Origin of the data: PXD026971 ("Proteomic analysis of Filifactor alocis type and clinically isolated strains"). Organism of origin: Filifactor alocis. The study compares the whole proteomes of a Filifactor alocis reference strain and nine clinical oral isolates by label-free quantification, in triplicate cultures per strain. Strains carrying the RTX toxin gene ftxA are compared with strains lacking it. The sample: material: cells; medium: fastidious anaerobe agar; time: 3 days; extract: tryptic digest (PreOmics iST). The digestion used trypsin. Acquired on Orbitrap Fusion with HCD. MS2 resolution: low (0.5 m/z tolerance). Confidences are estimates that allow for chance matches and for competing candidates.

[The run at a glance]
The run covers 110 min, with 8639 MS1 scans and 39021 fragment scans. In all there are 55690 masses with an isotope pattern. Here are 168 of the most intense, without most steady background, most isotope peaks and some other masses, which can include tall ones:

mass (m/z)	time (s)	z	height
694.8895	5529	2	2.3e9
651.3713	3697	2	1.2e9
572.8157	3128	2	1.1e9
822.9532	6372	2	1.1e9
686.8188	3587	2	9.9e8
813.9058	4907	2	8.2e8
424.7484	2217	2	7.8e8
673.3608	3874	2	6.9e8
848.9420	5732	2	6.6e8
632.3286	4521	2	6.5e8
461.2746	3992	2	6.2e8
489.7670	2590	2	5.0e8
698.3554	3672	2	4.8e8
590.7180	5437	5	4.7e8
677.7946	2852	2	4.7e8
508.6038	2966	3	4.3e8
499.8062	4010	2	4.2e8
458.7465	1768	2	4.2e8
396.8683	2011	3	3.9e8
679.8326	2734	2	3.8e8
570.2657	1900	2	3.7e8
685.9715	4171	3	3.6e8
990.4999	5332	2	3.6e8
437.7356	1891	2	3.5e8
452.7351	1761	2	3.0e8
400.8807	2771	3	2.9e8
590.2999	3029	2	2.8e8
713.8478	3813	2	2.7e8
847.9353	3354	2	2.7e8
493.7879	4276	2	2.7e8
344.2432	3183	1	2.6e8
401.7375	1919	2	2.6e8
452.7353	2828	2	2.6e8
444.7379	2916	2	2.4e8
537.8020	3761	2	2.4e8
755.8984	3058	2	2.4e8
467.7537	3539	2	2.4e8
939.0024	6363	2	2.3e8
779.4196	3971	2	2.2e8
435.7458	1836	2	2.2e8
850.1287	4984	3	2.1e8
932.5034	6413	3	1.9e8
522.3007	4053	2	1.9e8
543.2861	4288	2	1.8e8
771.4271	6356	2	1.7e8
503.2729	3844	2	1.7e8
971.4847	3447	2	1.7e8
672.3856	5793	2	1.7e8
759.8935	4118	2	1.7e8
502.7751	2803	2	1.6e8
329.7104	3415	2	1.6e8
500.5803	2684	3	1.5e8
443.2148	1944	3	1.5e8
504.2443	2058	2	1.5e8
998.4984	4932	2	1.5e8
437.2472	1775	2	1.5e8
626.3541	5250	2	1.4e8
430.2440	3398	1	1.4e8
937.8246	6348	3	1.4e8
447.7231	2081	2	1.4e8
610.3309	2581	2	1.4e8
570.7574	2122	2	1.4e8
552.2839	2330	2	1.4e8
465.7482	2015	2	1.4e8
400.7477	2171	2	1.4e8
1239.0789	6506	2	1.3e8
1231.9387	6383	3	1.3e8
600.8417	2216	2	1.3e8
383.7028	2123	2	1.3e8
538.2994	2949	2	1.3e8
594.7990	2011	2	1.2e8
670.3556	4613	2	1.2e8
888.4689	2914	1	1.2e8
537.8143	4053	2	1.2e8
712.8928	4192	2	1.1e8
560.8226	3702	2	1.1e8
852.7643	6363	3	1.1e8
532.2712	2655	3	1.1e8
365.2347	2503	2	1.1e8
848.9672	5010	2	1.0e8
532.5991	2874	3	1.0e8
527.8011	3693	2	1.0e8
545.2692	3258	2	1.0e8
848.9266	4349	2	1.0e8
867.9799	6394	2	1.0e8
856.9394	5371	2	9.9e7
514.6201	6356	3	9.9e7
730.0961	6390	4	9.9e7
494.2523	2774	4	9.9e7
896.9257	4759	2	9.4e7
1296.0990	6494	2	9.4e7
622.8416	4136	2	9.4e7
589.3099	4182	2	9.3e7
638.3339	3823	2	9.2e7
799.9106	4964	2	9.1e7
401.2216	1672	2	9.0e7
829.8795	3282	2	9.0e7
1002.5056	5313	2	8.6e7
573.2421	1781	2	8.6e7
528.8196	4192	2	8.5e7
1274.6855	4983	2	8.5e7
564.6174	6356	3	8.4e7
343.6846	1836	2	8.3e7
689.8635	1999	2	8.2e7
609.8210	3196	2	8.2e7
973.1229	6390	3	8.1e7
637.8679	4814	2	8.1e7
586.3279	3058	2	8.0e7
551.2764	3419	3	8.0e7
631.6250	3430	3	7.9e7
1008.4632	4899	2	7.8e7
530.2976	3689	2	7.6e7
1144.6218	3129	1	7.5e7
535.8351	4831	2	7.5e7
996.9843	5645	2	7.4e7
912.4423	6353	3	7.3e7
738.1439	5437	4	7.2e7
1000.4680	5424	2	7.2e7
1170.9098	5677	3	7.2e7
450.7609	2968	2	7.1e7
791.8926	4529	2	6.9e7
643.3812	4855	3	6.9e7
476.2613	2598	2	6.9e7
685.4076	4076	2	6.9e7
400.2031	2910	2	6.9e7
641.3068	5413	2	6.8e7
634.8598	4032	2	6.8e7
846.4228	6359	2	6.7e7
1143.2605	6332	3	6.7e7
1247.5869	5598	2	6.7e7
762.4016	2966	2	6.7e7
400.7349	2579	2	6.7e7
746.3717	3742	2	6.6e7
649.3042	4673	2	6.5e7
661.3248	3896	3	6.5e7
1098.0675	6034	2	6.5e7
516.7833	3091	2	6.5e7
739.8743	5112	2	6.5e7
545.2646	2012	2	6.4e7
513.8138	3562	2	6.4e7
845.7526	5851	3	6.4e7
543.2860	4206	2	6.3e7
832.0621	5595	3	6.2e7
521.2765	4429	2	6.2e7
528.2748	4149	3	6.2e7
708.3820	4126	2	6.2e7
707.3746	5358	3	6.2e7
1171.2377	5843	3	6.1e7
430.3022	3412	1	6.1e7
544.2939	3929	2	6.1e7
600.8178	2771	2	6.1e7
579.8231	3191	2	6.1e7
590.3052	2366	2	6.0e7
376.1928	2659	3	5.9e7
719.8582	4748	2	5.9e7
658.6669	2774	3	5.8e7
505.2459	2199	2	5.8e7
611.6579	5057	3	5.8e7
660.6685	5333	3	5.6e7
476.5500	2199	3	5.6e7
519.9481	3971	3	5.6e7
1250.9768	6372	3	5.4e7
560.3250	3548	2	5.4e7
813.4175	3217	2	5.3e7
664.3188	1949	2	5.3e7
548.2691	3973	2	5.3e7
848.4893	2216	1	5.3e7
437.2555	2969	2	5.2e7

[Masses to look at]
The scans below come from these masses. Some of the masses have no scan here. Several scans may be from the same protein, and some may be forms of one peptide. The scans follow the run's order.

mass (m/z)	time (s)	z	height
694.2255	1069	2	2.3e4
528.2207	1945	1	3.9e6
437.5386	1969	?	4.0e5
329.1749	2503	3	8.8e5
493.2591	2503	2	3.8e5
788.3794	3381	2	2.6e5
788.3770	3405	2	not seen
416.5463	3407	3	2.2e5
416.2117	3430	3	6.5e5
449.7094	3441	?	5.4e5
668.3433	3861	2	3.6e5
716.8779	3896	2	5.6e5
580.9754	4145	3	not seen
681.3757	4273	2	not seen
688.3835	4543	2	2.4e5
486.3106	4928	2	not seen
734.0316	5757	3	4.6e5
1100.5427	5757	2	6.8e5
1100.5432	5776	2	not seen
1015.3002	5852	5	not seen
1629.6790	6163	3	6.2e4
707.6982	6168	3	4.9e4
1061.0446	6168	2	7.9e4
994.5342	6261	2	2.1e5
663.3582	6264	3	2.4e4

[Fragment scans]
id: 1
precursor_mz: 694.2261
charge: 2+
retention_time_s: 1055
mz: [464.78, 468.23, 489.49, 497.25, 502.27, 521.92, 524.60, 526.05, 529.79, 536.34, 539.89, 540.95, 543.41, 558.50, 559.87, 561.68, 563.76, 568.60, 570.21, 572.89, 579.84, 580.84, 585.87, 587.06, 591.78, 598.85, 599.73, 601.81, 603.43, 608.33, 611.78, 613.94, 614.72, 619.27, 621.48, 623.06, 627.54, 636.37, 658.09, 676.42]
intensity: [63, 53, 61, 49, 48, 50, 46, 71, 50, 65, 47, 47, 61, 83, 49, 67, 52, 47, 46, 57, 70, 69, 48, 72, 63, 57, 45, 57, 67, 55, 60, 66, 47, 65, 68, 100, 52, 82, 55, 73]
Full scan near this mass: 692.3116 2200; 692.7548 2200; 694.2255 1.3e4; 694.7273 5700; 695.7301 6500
Peak labels: none
Assignment: unidentified

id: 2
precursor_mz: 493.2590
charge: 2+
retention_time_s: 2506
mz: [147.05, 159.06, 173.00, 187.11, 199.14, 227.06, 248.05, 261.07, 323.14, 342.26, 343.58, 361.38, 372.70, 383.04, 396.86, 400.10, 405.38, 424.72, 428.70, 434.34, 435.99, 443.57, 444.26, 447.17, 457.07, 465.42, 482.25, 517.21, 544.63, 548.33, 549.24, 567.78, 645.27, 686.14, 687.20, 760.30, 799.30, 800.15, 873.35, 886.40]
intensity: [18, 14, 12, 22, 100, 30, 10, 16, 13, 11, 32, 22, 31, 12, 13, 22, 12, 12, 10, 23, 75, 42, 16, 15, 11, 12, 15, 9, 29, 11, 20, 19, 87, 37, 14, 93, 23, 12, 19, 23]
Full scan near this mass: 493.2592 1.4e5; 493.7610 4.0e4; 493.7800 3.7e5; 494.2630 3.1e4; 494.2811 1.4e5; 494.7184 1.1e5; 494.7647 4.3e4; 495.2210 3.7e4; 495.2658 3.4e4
Peak labels: y_7²⁺ = 443.57, y_5 = 686.14, y_5²⁺ = 343.58, y_6 = 799.30, y_7 = 886.40, y_3 = 434.34, b_2 = 187.11, y_6²⁺ = 400.10, y_4 = 549.24, y_1 = 147.05, y_5+i = 687.20, y_6+i = 800.15, y_2 = 248.05
Assignment: VSLHDWTK
Estimated confidence: confident, 99%
Protein: Alanine racemase (alr, D6GTD8)

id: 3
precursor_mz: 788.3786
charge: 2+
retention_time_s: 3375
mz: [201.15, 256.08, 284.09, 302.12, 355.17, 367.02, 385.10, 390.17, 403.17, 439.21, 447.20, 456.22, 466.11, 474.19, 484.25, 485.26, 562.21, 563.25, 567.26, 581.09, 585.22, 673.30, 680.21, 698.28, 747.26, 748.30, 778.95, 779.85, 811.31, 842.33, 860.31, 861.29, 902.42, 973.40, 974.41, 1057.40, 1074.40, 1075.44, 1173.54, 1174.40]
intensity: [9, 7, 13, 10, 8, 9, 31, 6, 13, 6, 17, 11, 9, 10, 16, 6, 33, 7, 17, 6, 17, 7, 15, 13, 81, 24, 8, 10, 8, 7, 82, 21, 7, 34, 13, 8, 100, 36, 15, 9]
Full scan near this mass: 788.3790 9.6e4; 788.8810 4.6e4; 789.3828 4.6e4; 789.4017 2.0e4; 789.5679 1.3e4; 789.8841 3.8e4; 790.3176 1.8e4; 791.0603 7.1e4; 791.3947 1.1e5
Peak labels: y_10 = 1074.40, y_8 = 860.31, y_7 = 747.26, y_10+i = 1075.44, y_9 = 973.40, y_5 = 562.21, b_4-H2O = 385.10, y_7+i = 748.30, y_8+i = 861.29, b_6-H2O = 585.22, y_4 = 447.20, b_5-H2O = 484.25, y_11 = 1173.54, b_4 = 403.17, y_9+i = 974.41, b_3-H2O = 284.09, b_7-H2O = 698.28, a_5 = 474.19, b_3 = 302.12, y_11+i = 1174.40, y_10-NH3 = 1057.40, b_8-H2O = 811.31, y_6-NH3 = 673.30, y_5+i = 563.25, y_8-H2O = 842.33, y_3 = 390.17, b_5-H2O+i = 485.26
Assignment: EGDTVTILGQDGNEK
Estimated confidence: confident, 99%
Protein: Alanine racemase (alr, D6GTD8)

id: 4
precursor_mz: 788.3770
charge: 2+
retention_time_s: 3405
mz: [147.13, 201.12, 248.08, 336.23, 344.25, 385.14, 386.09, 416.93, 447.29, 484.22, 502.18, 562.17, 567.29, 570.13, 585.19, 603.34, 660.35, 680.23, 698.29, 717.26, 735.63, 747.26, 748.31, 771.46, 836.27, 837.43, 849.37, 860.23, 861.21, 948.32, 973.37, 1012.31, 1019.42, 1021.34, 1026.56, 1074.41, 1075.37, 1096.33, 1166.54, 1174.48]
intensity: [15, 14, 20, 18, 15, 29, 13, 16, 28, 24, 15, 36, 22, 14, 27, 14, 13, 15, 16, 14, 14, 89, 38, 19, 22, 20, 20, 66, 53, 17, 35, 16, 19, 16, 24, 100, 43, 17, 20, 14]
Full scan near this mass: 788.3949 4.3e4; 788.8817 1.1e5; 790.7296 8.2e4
The same precursor as scan 3 and at about the same time. The peaks in common include scan 3's y_4, y_5, y_7, y_8, y_9 and y_10.
Peak labels: y_10 = 1074.41, y_7 = 747.26, y_8 = 860.23, y_10+i = 1075.37, y_7+i = 748.31, y_5 = 562.17, y_9 = 973.37, b_4-H2O = 385.14, y_4 = 447.29, b_6-H2O = 585.19, b_5-H2O = 484.22, b_7-H2O = 698.29, y_1 = 147.13, b_5 = 502.18
Assignment: EGDTVTILGQDGNEK
Estimated confidence: confident, 99%
Protein: Alanine racemase (alr, D6GTD8)

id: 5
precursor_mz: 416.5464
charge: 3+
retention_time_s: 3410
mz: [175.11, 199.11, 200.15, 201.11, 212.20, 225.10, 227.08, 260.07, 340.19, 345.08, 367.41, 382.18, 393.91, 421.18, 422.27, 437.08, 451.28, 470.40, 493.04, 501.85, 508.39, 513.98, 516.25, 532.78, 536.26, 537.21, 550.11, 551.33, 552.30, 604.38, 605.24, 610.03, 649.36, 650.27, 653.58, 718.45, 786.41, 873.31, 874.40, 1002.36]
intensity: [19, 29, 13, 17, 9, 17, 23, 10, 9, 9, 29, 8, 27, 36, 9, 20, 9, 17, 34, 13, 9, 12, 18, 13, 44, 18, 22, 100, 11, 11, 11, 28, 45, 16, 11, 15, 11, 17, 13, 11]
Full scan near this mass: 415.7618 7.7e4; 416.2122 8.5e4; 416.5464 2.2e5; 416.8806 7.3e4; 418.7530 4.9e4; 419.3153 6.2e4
Peak labels: y_5 = 649.36, y_4 = 536.26, y_3 = 421.18, y_9³⁺ = 367.41, y_6²⁺ = 393.91, b_2-H2O = 227.08, y_7²⁺ = 437.08, y_1 = 175.11, y_4+i = 537.21, y_7 = 873.31, y_5+i = 650.27, y_8²⁺ = 501.85, y_6 = 786.41, y_8 = 1002.36, y_3+i = 422.27
Assignment: FPESHLDFVR isolated at M+1
Estimated confidence: confident, 99%
Protein: Alanine racemase (alr, D6GTD8)

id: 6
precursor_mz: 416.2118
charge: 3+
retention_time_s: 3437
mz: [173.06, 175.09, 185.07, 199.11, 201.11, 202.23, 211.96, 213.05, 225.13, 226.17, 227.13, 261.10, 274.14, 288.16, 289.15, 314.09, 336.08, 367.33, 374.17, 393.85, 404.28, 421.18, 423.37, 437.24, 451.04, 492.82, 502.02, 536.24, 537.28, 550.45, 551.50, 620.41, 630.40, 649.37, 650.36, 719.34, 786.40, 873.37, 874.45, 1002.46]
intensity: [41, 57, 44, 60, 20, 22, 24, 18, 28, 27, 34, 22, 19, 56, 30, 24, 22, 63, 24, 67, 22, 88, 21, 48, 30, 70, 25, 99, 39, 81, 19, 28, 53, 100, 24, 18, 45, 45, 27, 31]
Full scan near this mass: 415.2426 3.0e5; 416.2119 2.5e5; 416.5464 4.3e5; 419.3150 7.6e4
Peak labels: y_5 = 649.37, y_4 = 536.24, y_3 = 421.18, y_9²⁺ = 550.45, y_6²⁺ = 393.85, y_9³⁺ = 367.33, y_1 = 175.09, y_7²⁺ = 437.24, y_7 = 873.37, y_6 = 786.40, y_4+i = 537.28, b_2-H2O = 227.13, y_8 = 1002.46, y_7+i = 874.45, y_8²⁺ = 502.02, y_5+i = 650.36, b_3 = 374.17, y_3-NH3 = 404.28, y_2 = 274.14
Assignment: FPESHLDFVR
Estimated confidence: confident, 99%
Protein: Alanine racemase (alr, D6GTD8)

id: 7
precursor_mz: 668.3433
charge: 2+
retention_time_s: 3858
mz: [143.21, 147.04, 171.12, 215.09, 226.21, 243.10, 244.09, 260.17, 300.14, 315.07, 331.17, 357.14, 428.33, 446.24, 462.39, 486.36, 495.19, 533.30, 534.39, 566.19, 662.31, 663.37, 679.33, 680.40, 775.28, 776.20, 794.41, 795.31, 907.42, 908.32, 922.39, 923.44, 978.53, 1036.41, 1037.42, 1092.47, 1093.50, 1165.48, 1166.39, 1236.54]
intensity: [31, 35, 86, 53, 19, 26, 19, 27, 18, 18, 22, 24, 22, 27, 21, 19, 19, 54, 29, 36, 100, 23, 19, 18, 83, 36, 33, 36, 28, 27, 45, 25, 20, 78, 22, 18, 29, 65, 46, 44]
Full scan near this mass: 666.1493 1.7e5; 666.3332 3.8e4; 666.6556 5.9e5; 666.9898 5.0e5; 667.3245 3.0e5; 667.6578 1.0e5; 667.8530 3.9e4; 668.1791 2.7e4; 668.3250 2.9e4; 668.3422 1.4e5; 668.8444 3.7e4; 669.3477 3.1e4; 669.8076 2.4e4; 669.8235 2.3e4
Peak labels: y_6 = 662.31, b_2 = 171.12, y_7 = 775.28, y_9 = 1036.41, y_10 = 1165.48, y_5 = 533.30, y_10+i = 1166.39, y_8 = 922.39, y_11 = 1236.54, y_7+i = 776.20, y_1 = 147.04, y_4 = 446.24, y_2 = 260.17, y_2-NH3 = 243.10, y_8+i = 923.44, y_6+i = 663.37, y_9+i = 1037.42, b_3 = 300.14
Assignment: VAENFLESGELK
Estimated confidence: confident, 99%
Protein: Cardiolipin synthase (HMPREF0389_01530, D6GTU1)

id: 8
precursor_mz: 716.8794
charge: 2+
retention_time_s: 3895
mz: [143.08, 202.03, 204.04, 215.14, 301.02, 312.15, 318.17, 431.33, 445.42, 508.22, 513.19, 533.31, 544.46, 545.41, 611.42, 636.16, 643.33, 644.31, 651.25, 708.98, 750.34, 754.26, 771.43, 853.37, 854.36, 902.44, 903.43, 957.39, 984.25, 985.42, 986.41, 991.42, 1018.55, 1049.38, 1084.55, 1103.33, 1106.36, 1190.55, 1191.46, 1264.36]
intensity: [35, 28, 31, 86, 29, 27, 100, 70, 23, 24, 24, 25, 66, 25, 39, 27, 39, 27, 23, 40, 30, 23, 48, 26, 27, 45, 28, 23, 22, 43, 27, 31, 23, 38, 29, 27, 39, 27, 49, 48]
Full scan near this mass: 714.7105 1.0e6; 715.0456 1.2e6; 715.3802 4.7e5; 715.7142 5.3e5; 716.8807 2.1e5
Peak labels: y_3 = 318.17, a_2 = 215.14, y_4 = 431.33, y_5 = 544.46, y_7 = 771.43, y_8 = 902.44, b_9-NH3 = 985.42, y_6 = 643.33, y_2 = 204.04, y_3-NH3 = 301.02, y_8+i = 903.43, y_11 = 1190.55, b_3-H2O = 312.15, b_9-NH3+i = 986.41, y_5+i = 545.41, b_5-H2O = 513.19
Assignment: ELSNSMQVIINGK
Estimated confidence: confident, 99%
Protein: Alanine racemase (alr, D6GTD8)

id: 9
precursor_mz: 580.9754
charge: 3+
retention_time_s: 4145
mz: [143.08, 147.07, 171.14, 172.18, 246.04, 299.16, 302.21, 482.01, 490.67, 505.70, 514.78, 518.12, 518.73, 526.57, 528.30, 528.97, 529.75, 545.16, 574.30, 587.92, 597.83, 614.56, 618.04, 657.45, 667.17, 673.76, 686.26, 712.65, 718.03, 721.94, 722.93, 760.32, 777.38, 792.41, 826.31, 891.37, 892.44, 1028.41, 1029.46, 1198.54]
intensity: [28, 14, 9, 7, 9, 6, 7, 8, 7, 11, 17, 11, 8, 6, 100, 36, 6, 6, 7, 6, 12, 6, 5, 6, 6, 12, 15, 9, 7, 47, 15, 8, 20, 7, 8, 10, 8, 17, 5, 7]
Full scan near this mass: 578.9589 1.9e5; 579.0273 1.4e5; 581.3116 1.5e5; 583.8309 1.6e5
Peak labels: y_14²⁺ = 721.94, a_2 = 143.08, y_15-NH3²⁺ or y_15-H2O²⁺ = 777.38, y_10 = 1028.41, y_10²⁺ = 514.78, y_1 = 147.07, y_13²⁺ = 673.76, y_10-H2O²⁺ = 505.70, y_9 = 891.37, b_2 = 171.14, y_2 = 246.04, y_8 = 760.32, y_9+i = 892.44, y_6 = 574.30, b_10²⁺ = 526.57, b_3 = 299.16, y_10+i = 1029.46
Assignment: GIQPGFIHMADSAGIVK
Estimated confidence: confident, 99%
Protein: Alanine racemase (alr, D6GTD8)

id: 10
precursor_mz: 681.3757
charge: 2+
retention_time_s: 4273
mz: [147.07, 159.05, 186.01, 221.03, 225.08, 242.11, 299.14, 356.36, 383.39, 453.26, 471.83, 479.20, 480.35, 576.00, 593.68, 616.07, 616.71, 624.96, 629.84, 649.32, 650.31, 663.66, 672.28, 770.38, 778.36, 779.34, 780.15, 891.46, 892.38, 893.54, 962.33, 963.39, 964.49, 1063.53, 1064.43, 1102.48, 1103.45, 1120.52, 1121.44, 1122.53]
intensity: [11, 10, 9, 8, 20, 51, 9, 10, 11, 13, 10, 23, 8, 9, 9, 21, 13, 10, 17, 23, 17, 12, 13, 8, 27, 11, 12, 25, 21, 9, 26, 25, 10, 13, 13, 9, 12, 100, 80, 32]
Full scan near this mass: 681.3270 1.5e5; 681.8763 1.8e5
Peak labels: y_12 = 1120.52, y_12+i = 1121.44, b_2 = 242.11, y_8 = 778.36, y_9 = 891.46, y_5 = 479.20, y_7 = 649.32, b_2-NH3 = 225.08, b_5-H2O = 453.26, precursor-H2O²⁺ = 672.28, y_11 = 1063.53, y_8+i = 779.34, y_1 = 147.07, y_13²⁺ = 624.96, b_3 = 299.14, y_5+i = 480.35, b_8 = 770.38
Assignment: LQGTALEGLGGAFK
Estimated confidence: confident, 99%
Protein: Mannosyl-glycoprotein endo-beta-N-acetylglucosaminidase (HMPREF0389_00409, D6GS53)

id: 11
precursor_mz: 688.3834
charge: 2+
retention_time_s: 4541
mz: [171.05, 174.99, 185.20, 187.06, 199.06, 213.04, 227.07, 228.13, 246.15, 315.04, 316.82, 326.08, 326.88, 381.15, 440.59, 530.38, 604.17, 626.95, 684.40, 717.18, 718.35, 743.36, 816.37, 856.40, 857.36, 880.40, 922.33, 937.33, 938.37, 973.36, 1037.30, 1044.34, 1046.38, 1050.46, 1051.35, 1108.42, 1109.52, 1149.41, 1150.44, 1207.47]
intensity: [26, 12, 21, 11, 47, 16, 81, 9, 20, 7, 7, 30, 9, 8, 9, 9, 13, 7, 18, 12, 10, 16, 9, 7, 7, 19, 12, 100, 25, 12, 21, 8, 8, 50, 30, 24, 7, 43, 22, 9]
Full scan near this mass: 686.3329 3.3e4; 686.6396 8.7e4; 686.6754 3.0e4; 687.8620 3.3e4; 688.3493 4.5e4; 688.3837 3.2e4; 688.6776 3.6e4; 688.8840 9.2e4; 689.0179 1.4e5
Peak labels: y_8 = 937.33, b_2 = 227.07, y_9 = 1050.46, a_2 = 199.06, y_10 = 1149.41, b_3 = 326.08, y_9+i = 1051.35, y_8+i = 938.37, y_10+i = 1150.44, y_2 = 246.15, y_7 = 880.40, y_5 = 604.17, y_6 = 717.18, y_1 = 174.99, y_7²⁺ = 440.59
Assignment: IIVLGYINEDAR
Estimated confidence: confident, 99%
Protein: Alanine racemase (alr, D6GTD8)

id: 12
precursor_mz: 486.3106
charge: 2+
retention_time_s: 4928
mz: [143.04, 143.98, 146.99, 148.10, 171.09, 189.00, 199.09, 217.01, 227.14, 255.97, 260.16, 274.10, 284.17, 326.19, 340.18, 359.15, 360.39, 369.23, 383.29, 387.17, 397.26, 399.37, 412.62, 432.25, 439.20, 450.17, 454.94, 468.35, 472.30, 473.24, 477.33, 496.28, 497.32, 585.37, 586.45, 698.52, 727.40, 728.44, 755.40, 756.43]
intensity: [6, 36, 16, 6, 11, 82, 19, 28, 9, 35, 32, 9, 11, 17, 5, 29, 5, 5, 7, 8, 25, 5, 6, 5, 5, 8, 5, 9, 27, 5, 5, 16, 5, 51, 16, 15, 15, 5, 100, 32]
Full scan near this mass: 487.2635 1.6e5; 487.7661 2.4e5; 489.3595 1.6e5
Peak labels: y_7 = 755.40, a_2 = 189.00, y_5 = 585.37, b_3-H2O = 255.97, y_2 = 260.16, y_7+i = 756.43, y_3 = 359.15, b_2 = 217.01, y_4 = 472.30, b_2-H2O = 199.09, y_1 = 146.99, y_5+i = 586.45, y_6 = 698.52, b_3 = 274.10, b_4 = 387.17, y_4+i = 473.24, precursor-H2O²⁺ = 477.33
Assignment: DTGLILVLK
Estimated confidence: confident, 99%
Protein: Alanine racemase (alr, D6GTD8)

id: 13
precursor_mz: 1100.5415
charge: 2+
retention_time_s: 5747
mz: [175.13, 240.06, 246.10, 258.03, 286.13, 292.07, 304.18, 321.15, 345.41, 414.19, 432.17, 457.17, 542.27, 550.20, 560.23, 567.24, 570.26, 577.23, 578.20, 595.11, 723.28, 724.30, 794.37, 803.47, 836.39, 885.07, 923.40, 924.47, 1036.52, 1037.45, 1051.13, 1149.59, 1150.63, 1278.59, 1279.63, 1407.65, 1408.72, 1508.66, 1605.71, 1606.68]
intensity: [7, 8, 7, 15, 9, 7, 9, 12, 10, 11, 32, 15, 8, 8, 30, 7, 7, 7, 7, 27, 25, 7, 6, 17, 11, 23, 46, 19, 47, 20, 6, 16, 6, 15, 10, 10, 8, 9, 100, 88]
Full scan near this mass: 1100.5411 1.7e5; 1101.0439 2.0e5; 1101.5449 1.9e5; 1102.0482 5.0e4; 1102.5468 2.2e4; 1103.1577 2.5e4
Peak labels: y_14 = 1605.71, y_14+i = 1606.68, y_9 = 1036.52, y_8 = 923.40, b_4 = 432.17, y_5 = 560.23, b_5 = 595.11, y_6 = 723.28, y_15²⁺ = 885.07, y_9+i = 1037.45, y_8+i = 924.47, y_14²⁺ = 803.47, y_10 = 1149.59, y_11 = 1278.59, y_7 = 836.39, b_4-H2O = 414.19, y_12 = 1407.65, y_11+i = 1279.63, y_13 = 1508.66, b_3-H2O = 286.13, b_3 = 304.18, y_12+i = 1408.72, y_5-H2O = 542.27, a_5 = 567.24, b_5-NH3 = 578.20, y_6+i = 724.30, b_5-H2O = 577.23, y_2 = 246.10, y_14-H2O²⁺ = 794.37, y_10+i = 1150.63
Assignment: SSEQYPTEEIISLYSQVAR
Estimated confidence: confident, 99%
Protein: Alanine racemase (alr, D6GTD8)

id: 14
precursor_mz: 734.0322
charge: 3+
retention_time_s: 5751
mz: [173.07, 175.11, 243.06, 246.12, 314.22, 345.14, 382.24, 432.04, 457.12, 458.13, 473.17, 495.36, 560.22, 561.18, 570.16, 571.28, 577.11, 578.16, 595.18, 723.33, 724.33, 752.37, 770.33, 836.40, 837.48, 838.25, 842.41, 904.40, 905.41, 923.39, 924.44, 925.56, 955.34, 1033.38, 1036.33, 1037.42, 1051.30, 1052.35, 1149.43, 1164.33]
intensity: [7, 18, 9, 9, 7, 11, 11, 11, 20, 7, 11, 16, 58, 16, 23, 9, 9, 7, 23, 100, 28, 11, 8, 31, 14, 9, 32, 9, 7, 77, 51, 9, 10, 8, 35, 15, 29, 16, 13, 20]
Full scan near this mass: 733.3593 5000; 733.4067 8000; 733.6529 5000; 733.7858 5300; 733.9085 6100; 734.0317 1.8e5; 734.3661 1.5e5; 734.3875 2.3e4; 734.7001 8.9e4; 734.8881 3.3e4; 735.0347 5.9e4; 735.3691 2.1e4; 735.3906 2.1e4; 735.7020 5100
The same neutral mass as scan 13, in a different charge state and at about the same time. The peaks in common include that scan's b_5, y_2, y_5, y_6, y_7, y_8, y_9 and y_10.
Peak labels: y_6 = 723.33, y_8 = 923.39, y_5 = 560.22, y_8+i = 924.44, y_9 = 1036.33, y_7 = 836.40, b_9 = 1051.30, y_6+i = 724.33, b_5 = 595.18, b_10 = 1164.33, y_1 = 175.11, b_9+i = 1052.35, y_5+i = 561.18, y_9+i = 1037.42, y_7+i = 837.48, y_10 = 1149.43, y_4 = 473.17, b_4 = 432.04, y_3 = 345.14, y_2 = 246.12, b_5-H2O = 577.11, b_9-H2O = 1033.38, y_3²⁺ = 173.07
Assignment: SSEQYPTEEIISLYSQVAR
Estimated confidence: confident, 99%
Protein: Alanine racemase (alr, D6GTD8)

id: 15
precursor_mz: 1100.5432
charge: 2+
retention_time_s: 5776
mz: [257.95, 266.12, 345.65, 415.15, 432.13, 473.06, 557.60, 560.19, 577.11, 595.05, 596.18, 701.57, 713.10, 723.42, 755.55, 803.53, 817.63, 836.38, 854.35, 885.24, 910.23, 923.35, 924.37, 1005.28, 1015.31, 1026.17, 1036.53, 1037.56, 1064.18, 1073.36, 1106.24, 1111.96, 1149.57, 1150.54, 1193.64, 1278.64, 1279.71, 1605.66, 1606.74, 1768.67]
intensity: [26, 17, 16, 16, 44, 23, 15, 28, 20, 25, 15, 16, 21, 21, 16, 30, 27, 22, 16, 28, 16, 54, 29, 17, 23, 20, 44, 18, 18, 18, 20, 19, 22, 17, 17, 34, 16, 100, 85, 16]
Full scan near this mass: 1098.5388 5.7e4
The same neutral mass as scan 14, in a different charge state and at about the same time. Shared peaks include that scan's b_5, y_4, y_5, y_6, y_7, y_8, y_9 and y_10.
Peak labels: y_14 = 1605.66, y_14+i = 1606.74, y_8 = 923.35, y_9 = 1036.53, b_4 = 432.13, y_11 = 1278.64, y_14²⁺ = 803.53, y_8+i = 924.37, y_5 = 560.19, b_5 = 595.05, y_4 = 473.06, y_7 = 836.38, y_10 = 1149.57, y_6 = 723.42, b_5-H2O = 577.11, y_9+i = 1037.56, y_10+i = 1150.54, b_4-NH3 = 415.15, y_11+i = 1279.71
Assignment: SSEQYPTEEIISLYSQVAR
Estimated confidence: confident, 99%
Protein: Alanine racemase (alr, D6GTD8)

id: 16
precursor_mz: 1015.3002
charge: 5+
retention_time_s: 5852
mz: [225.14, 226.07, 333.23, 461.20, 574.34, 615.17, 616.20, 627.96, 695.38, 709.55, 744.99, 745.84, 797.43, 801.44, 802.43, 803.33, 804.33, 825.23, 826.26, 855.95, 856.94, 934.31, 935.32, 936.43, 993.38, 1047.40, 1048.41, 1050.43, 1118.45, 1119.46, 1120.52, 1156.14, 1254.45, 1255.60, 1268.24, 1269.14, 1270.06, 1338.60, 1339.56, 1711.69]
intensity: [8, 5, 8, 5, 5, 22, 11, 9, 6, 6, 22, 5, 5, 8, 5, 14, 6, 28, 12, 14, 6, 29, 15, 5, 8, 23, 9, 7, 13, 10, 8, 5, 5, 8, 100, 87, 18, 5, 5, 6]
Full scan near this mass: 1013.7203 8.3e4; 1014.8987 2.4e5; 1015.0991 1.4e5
Peak labels: none
Assignment: unknown

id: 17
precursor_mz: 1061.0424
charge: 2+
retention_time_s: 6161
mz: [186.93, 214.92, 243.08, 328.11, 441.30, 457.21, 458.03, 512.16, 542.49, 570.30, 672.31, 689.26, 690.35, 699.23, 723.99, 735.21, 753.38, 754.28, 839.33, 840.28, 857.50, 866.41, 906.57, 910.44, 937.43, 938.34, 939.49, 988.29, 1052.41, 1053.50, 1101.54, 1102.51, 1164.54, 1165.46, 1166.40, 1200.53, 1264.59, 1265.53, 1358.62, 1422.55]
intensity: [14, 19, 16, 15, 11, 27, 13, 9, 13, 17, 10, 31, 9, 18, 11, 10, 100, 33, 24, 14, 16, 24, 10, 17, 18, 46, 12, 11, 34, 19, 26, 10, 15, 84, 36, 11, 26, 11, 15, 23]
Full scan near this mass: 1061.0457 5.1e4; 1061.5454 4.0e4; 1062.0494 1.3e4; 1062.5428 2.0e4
Peak labels: y_6 = 753.38, y_10 = 1165.46, b_9-H2O = 938.34, y_10+i = 1166.40, y_9 = 1052.41, y_6+i = 754.28, b_4 = 457.21, y_11 = 1264.59, b_8-H2O = 839.33, y_7 = 866.41, y_13 = 1422.55, b_2 = 214.92, y_9+i = 1053.50, b_6 = 699.23, y_8 = 937.43, b_5 = 570.30, b_8 = 857.50, b_3 = 328.11, a_2 = 186.93, b_8-H2O+i = 840.28, b_9-H2O+i = 939.49, y_11+i = 1265.53, y_3 = 441.30, y_6-H2O = 735.21
Assignment: DVIELEGTVIDALPNTM[Oxidation]FK
Estimated confidence: confident, 99%
Protein: Translation initiation factor IF-1 (infA, D6GQ48)

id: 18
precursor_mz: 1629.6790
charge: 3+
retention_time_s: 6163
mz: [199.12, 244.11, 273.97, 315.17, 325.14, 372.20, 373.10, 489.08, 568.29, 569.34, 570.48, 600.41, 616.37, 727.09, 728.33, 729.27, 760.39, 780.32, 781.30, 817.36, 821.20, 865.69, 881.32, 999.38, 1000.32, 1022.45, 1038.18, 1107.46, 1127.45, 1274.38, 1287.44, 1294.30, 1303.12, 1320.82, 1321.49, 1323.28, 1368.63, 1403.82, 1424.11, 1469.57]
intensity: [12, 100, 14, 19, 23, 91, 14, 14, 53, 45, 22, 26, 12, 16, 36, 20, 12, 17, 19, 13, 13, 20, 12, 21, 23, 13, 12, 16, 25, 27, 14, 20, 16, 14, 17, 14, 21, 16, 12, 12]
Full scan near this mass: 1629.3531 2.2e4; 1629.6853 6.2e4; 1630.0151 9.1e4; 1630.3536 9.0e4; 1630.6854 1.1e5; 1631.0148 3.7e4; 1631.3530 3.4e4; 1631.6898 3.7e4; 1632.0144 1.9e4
Peak labels: none
Assignment: no peptide assigned

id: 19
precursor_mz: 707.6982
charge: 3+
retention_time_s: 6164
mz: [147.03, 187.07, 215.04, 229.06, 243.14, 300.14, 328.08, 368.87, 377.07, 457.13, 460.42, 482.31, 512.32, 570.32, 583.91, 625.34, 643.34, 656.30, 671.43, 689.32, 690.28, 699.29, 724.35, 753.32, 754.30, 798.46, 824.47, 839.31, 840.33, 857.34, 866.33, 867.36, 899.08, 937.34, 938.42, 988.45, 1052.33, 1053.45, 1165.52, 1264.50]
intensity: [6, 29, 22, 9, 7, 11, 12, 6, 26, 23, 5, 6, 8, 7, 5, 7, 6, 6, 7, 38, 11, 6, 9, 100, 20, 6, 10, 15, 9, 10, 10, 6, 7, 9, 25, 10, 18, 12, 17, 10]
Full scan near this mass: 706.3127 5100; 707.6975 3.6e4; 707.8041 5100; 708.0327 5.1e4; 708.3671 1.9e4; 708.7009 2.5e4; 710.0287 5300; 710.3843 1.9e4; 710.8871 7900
The same neutral mass as scan 17, at another charge and at about the same time. Recurring here: that scan's b_6, b_8, y_6, y_7, y_8, y_9, y_10 and y_11.
Peak labels: y_6 = 753.32, a_2 = 187.07, y_6²⁺ = 377.07, b_9-H2O = 938.42, b_4 = 457.13, b_2 = 215.04, y_6+i = 754.30, y_9 = 1052.33, y_10 = 1165.52, b_8-H2O = 839.31, b_3 = 328.08, y_9+i = 1053.45, a_3 = 300.14, b_18²⁺ = 988.45, b_8 = 857.34, y_7 = 866.33, y_11 = 1264.50, b_14-H2O²⁺ = 724.35, b_8-H2O+i = 840.33, b_4²⁺ = 229.06, y_8 = 937.34, b_5 = 570.32, b_6 = 699.29, y_7+i = 867.36, y_1 = 147.03, y_5 = 656.30, b_11-H2O²⁺ = 583.91
Assignment: DVIELEGTVIDALPNTM[Oxidation]FK
Estimated confidence: confident, 99%
Protein: Translation initiation factor IF-1 (infA, D6GQ48)

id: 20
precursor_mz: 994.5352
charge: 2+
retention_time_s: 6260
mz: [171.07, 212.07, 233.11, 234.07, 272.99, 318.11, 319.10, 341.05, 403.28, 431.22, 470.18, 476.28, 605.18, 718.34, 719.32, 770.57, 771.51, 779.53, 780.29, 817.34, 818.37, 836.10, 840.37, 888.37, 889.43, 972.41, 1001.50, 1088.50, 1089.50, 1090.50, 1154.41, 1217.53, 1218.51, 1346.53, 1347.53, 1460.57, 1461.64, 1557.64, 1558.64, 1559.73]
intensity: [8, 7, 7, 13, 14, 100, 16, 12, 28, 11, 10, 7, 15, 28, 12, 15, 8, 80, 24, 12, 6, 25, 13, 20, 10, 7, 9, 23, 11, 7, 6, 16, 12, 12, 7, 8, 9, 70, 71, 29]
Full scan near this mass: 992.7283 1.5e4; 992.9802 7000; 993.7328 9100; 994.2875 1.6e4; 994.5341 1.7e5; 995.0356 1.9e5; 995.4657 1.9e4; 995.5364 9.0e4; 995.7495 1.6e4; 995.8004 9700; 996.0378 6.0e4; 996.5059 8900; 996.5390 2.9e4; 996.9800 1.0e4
Peak labels: b_3 = 318.11, y_14²⁺ = 779.53, y_14+i = 1558.64, y_14 = 1557.64, a_4 = 403.28, y_6 = 718.34, y_15²⁺ = 836.10, y_10 = 1088.50, y_8 = 888.37, y_11 = 1217.53, y_5 = 605.18, y_2 = 234.07, y_7 = 817.34, y_6+i = 719.32, y_11+i = 1218.51, y_12 = 1346.53, b_4 = 431.22, y_10+i = 1089.50, y_8+i = 889.43, y_9 = 1001.50, y_13+i = 1461.64, y_13 = 1460.57, b_2 = 171.07, y_4 = 476.28, y_12+i = 1347.53, b_11-NH3 = 1154.41, y_7+i = 818.37
Assignment: LGFLPNEESLAVLEEISK
Estimated confidence: confident, 99%
Protein: Alanine racemase (alr, D6GTD8)

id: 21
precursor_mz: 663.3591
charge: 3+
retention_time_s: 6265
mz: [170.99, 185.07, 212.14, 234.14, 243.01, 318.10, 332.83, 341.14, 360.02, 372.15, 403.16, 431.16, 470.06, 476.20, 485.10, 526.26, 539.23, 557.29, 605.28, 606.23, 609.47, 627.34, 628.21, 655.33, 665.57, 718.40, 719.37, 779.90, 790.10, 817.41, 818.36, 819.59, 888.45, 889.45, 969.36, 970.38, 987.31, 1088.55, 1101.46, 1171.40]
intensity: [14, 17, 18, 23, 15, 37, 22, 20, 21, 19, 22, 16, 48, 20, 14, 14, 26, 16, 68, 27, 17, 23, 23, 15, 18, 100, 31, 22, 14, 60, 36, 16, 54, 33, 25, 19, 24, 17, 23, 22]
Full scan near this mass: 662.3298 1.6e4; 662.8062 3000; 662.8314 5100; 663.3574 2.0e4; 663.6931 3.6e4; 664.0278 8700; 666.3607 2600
The same neutral mass as scan 20, at another charge and at about the same time. Shared peaks include scan 20's y_2, y_4, y_5, y_6, y_7, y_8, y_10 and y_14²⁺.
Peak labels: y_6 = 718.40, y_5 = 605.28, y_7 = 817.41, y_8 = 888.45, b_3 = 318.10, y_7+i = 818.36, y_8+i = 889.45, y_6+i = 719.37, y_5+i = 606.23, b_9 = 987.31, y_2 = 234.14, y_14²⁺ = 779.90, y_4 = 476.20, y_10 = 1088.55, y_11²⁺ = 609.47, b_4 = 431.16, b_9-H2O²⁺ = 485.10, b_2 = 170.99
Assignment: LGFLPNEESLAVLEEISK
Estimated confidence: confident, 99%
Protein: Alanine racemase (alr, D6GTD8)

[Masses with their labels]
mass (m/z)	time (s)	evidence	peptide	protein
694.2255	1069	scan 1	unknown	-
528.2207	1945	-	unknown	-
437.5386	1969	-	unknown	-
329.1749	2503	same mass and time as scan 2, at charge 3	VSLHDWTK	alr
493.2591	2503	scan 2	VSLHDWTK	alr
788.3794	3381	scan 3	EGDTVTILGQDGNEK	alr
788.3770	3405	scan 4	EGDTVTILGQDGNEK	alr
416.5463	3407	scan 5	FPESHLDFVR isolated at M+1	alr
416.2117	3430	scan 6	FPESHLDFVR	alr
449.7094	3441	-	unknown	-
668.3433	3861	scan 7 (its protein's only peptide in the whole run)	VAENFLESGELK	Cardiolipin synthase (D6GTU1) (rests on one peptide)
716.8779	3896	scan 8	ELSNSMQVIINGK	alr
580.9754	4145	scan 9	GIQPGFIHMADSAGIVK	alr
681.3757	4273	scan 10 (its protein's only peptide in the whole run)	LQGTALEGLGGAFK	Mannosyl-glycoprotein endo-beta-N-acetylglucosaminidase (D6GS53) (rests on one peptide)
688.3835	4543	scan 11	IIVLGYINEDAR	alr
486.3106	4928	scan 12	DTGLILVLK	alr
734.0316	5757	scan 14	SSEQYPTEEIISLYSQVAR	alr
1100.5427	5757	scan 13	SSEQYPTEEIISLYSQVAR	alr
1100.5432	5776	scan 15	SSEQYPTEEIISLYSQVAR	alr
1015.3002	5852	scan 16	unknown	-
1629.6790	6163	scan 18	unknown	-
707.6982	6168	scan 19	DVIELEGTVIDALPNTM[Oxidation]FK	infA
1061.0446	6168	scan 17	DVIELEGTVIDALPNTM[Oxidation]FK	infA
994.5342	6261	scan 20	LGFLPNEESLAVLEEISK	alr
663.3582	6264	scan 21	LGFLPNEESLAVLEEISK	alr

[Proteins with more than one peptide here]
- Scans 2, 3, 4, 5, 6, 8, 9, 11, 12, 13, 14, 15, 20 and 21: 9 peptides of Alanine racemase (alr, D6GTD8). These scans cover residues 38-46, 89-100, 145-162, 204-230, 247-265, 303-315 and 339-361 of its 383 residues.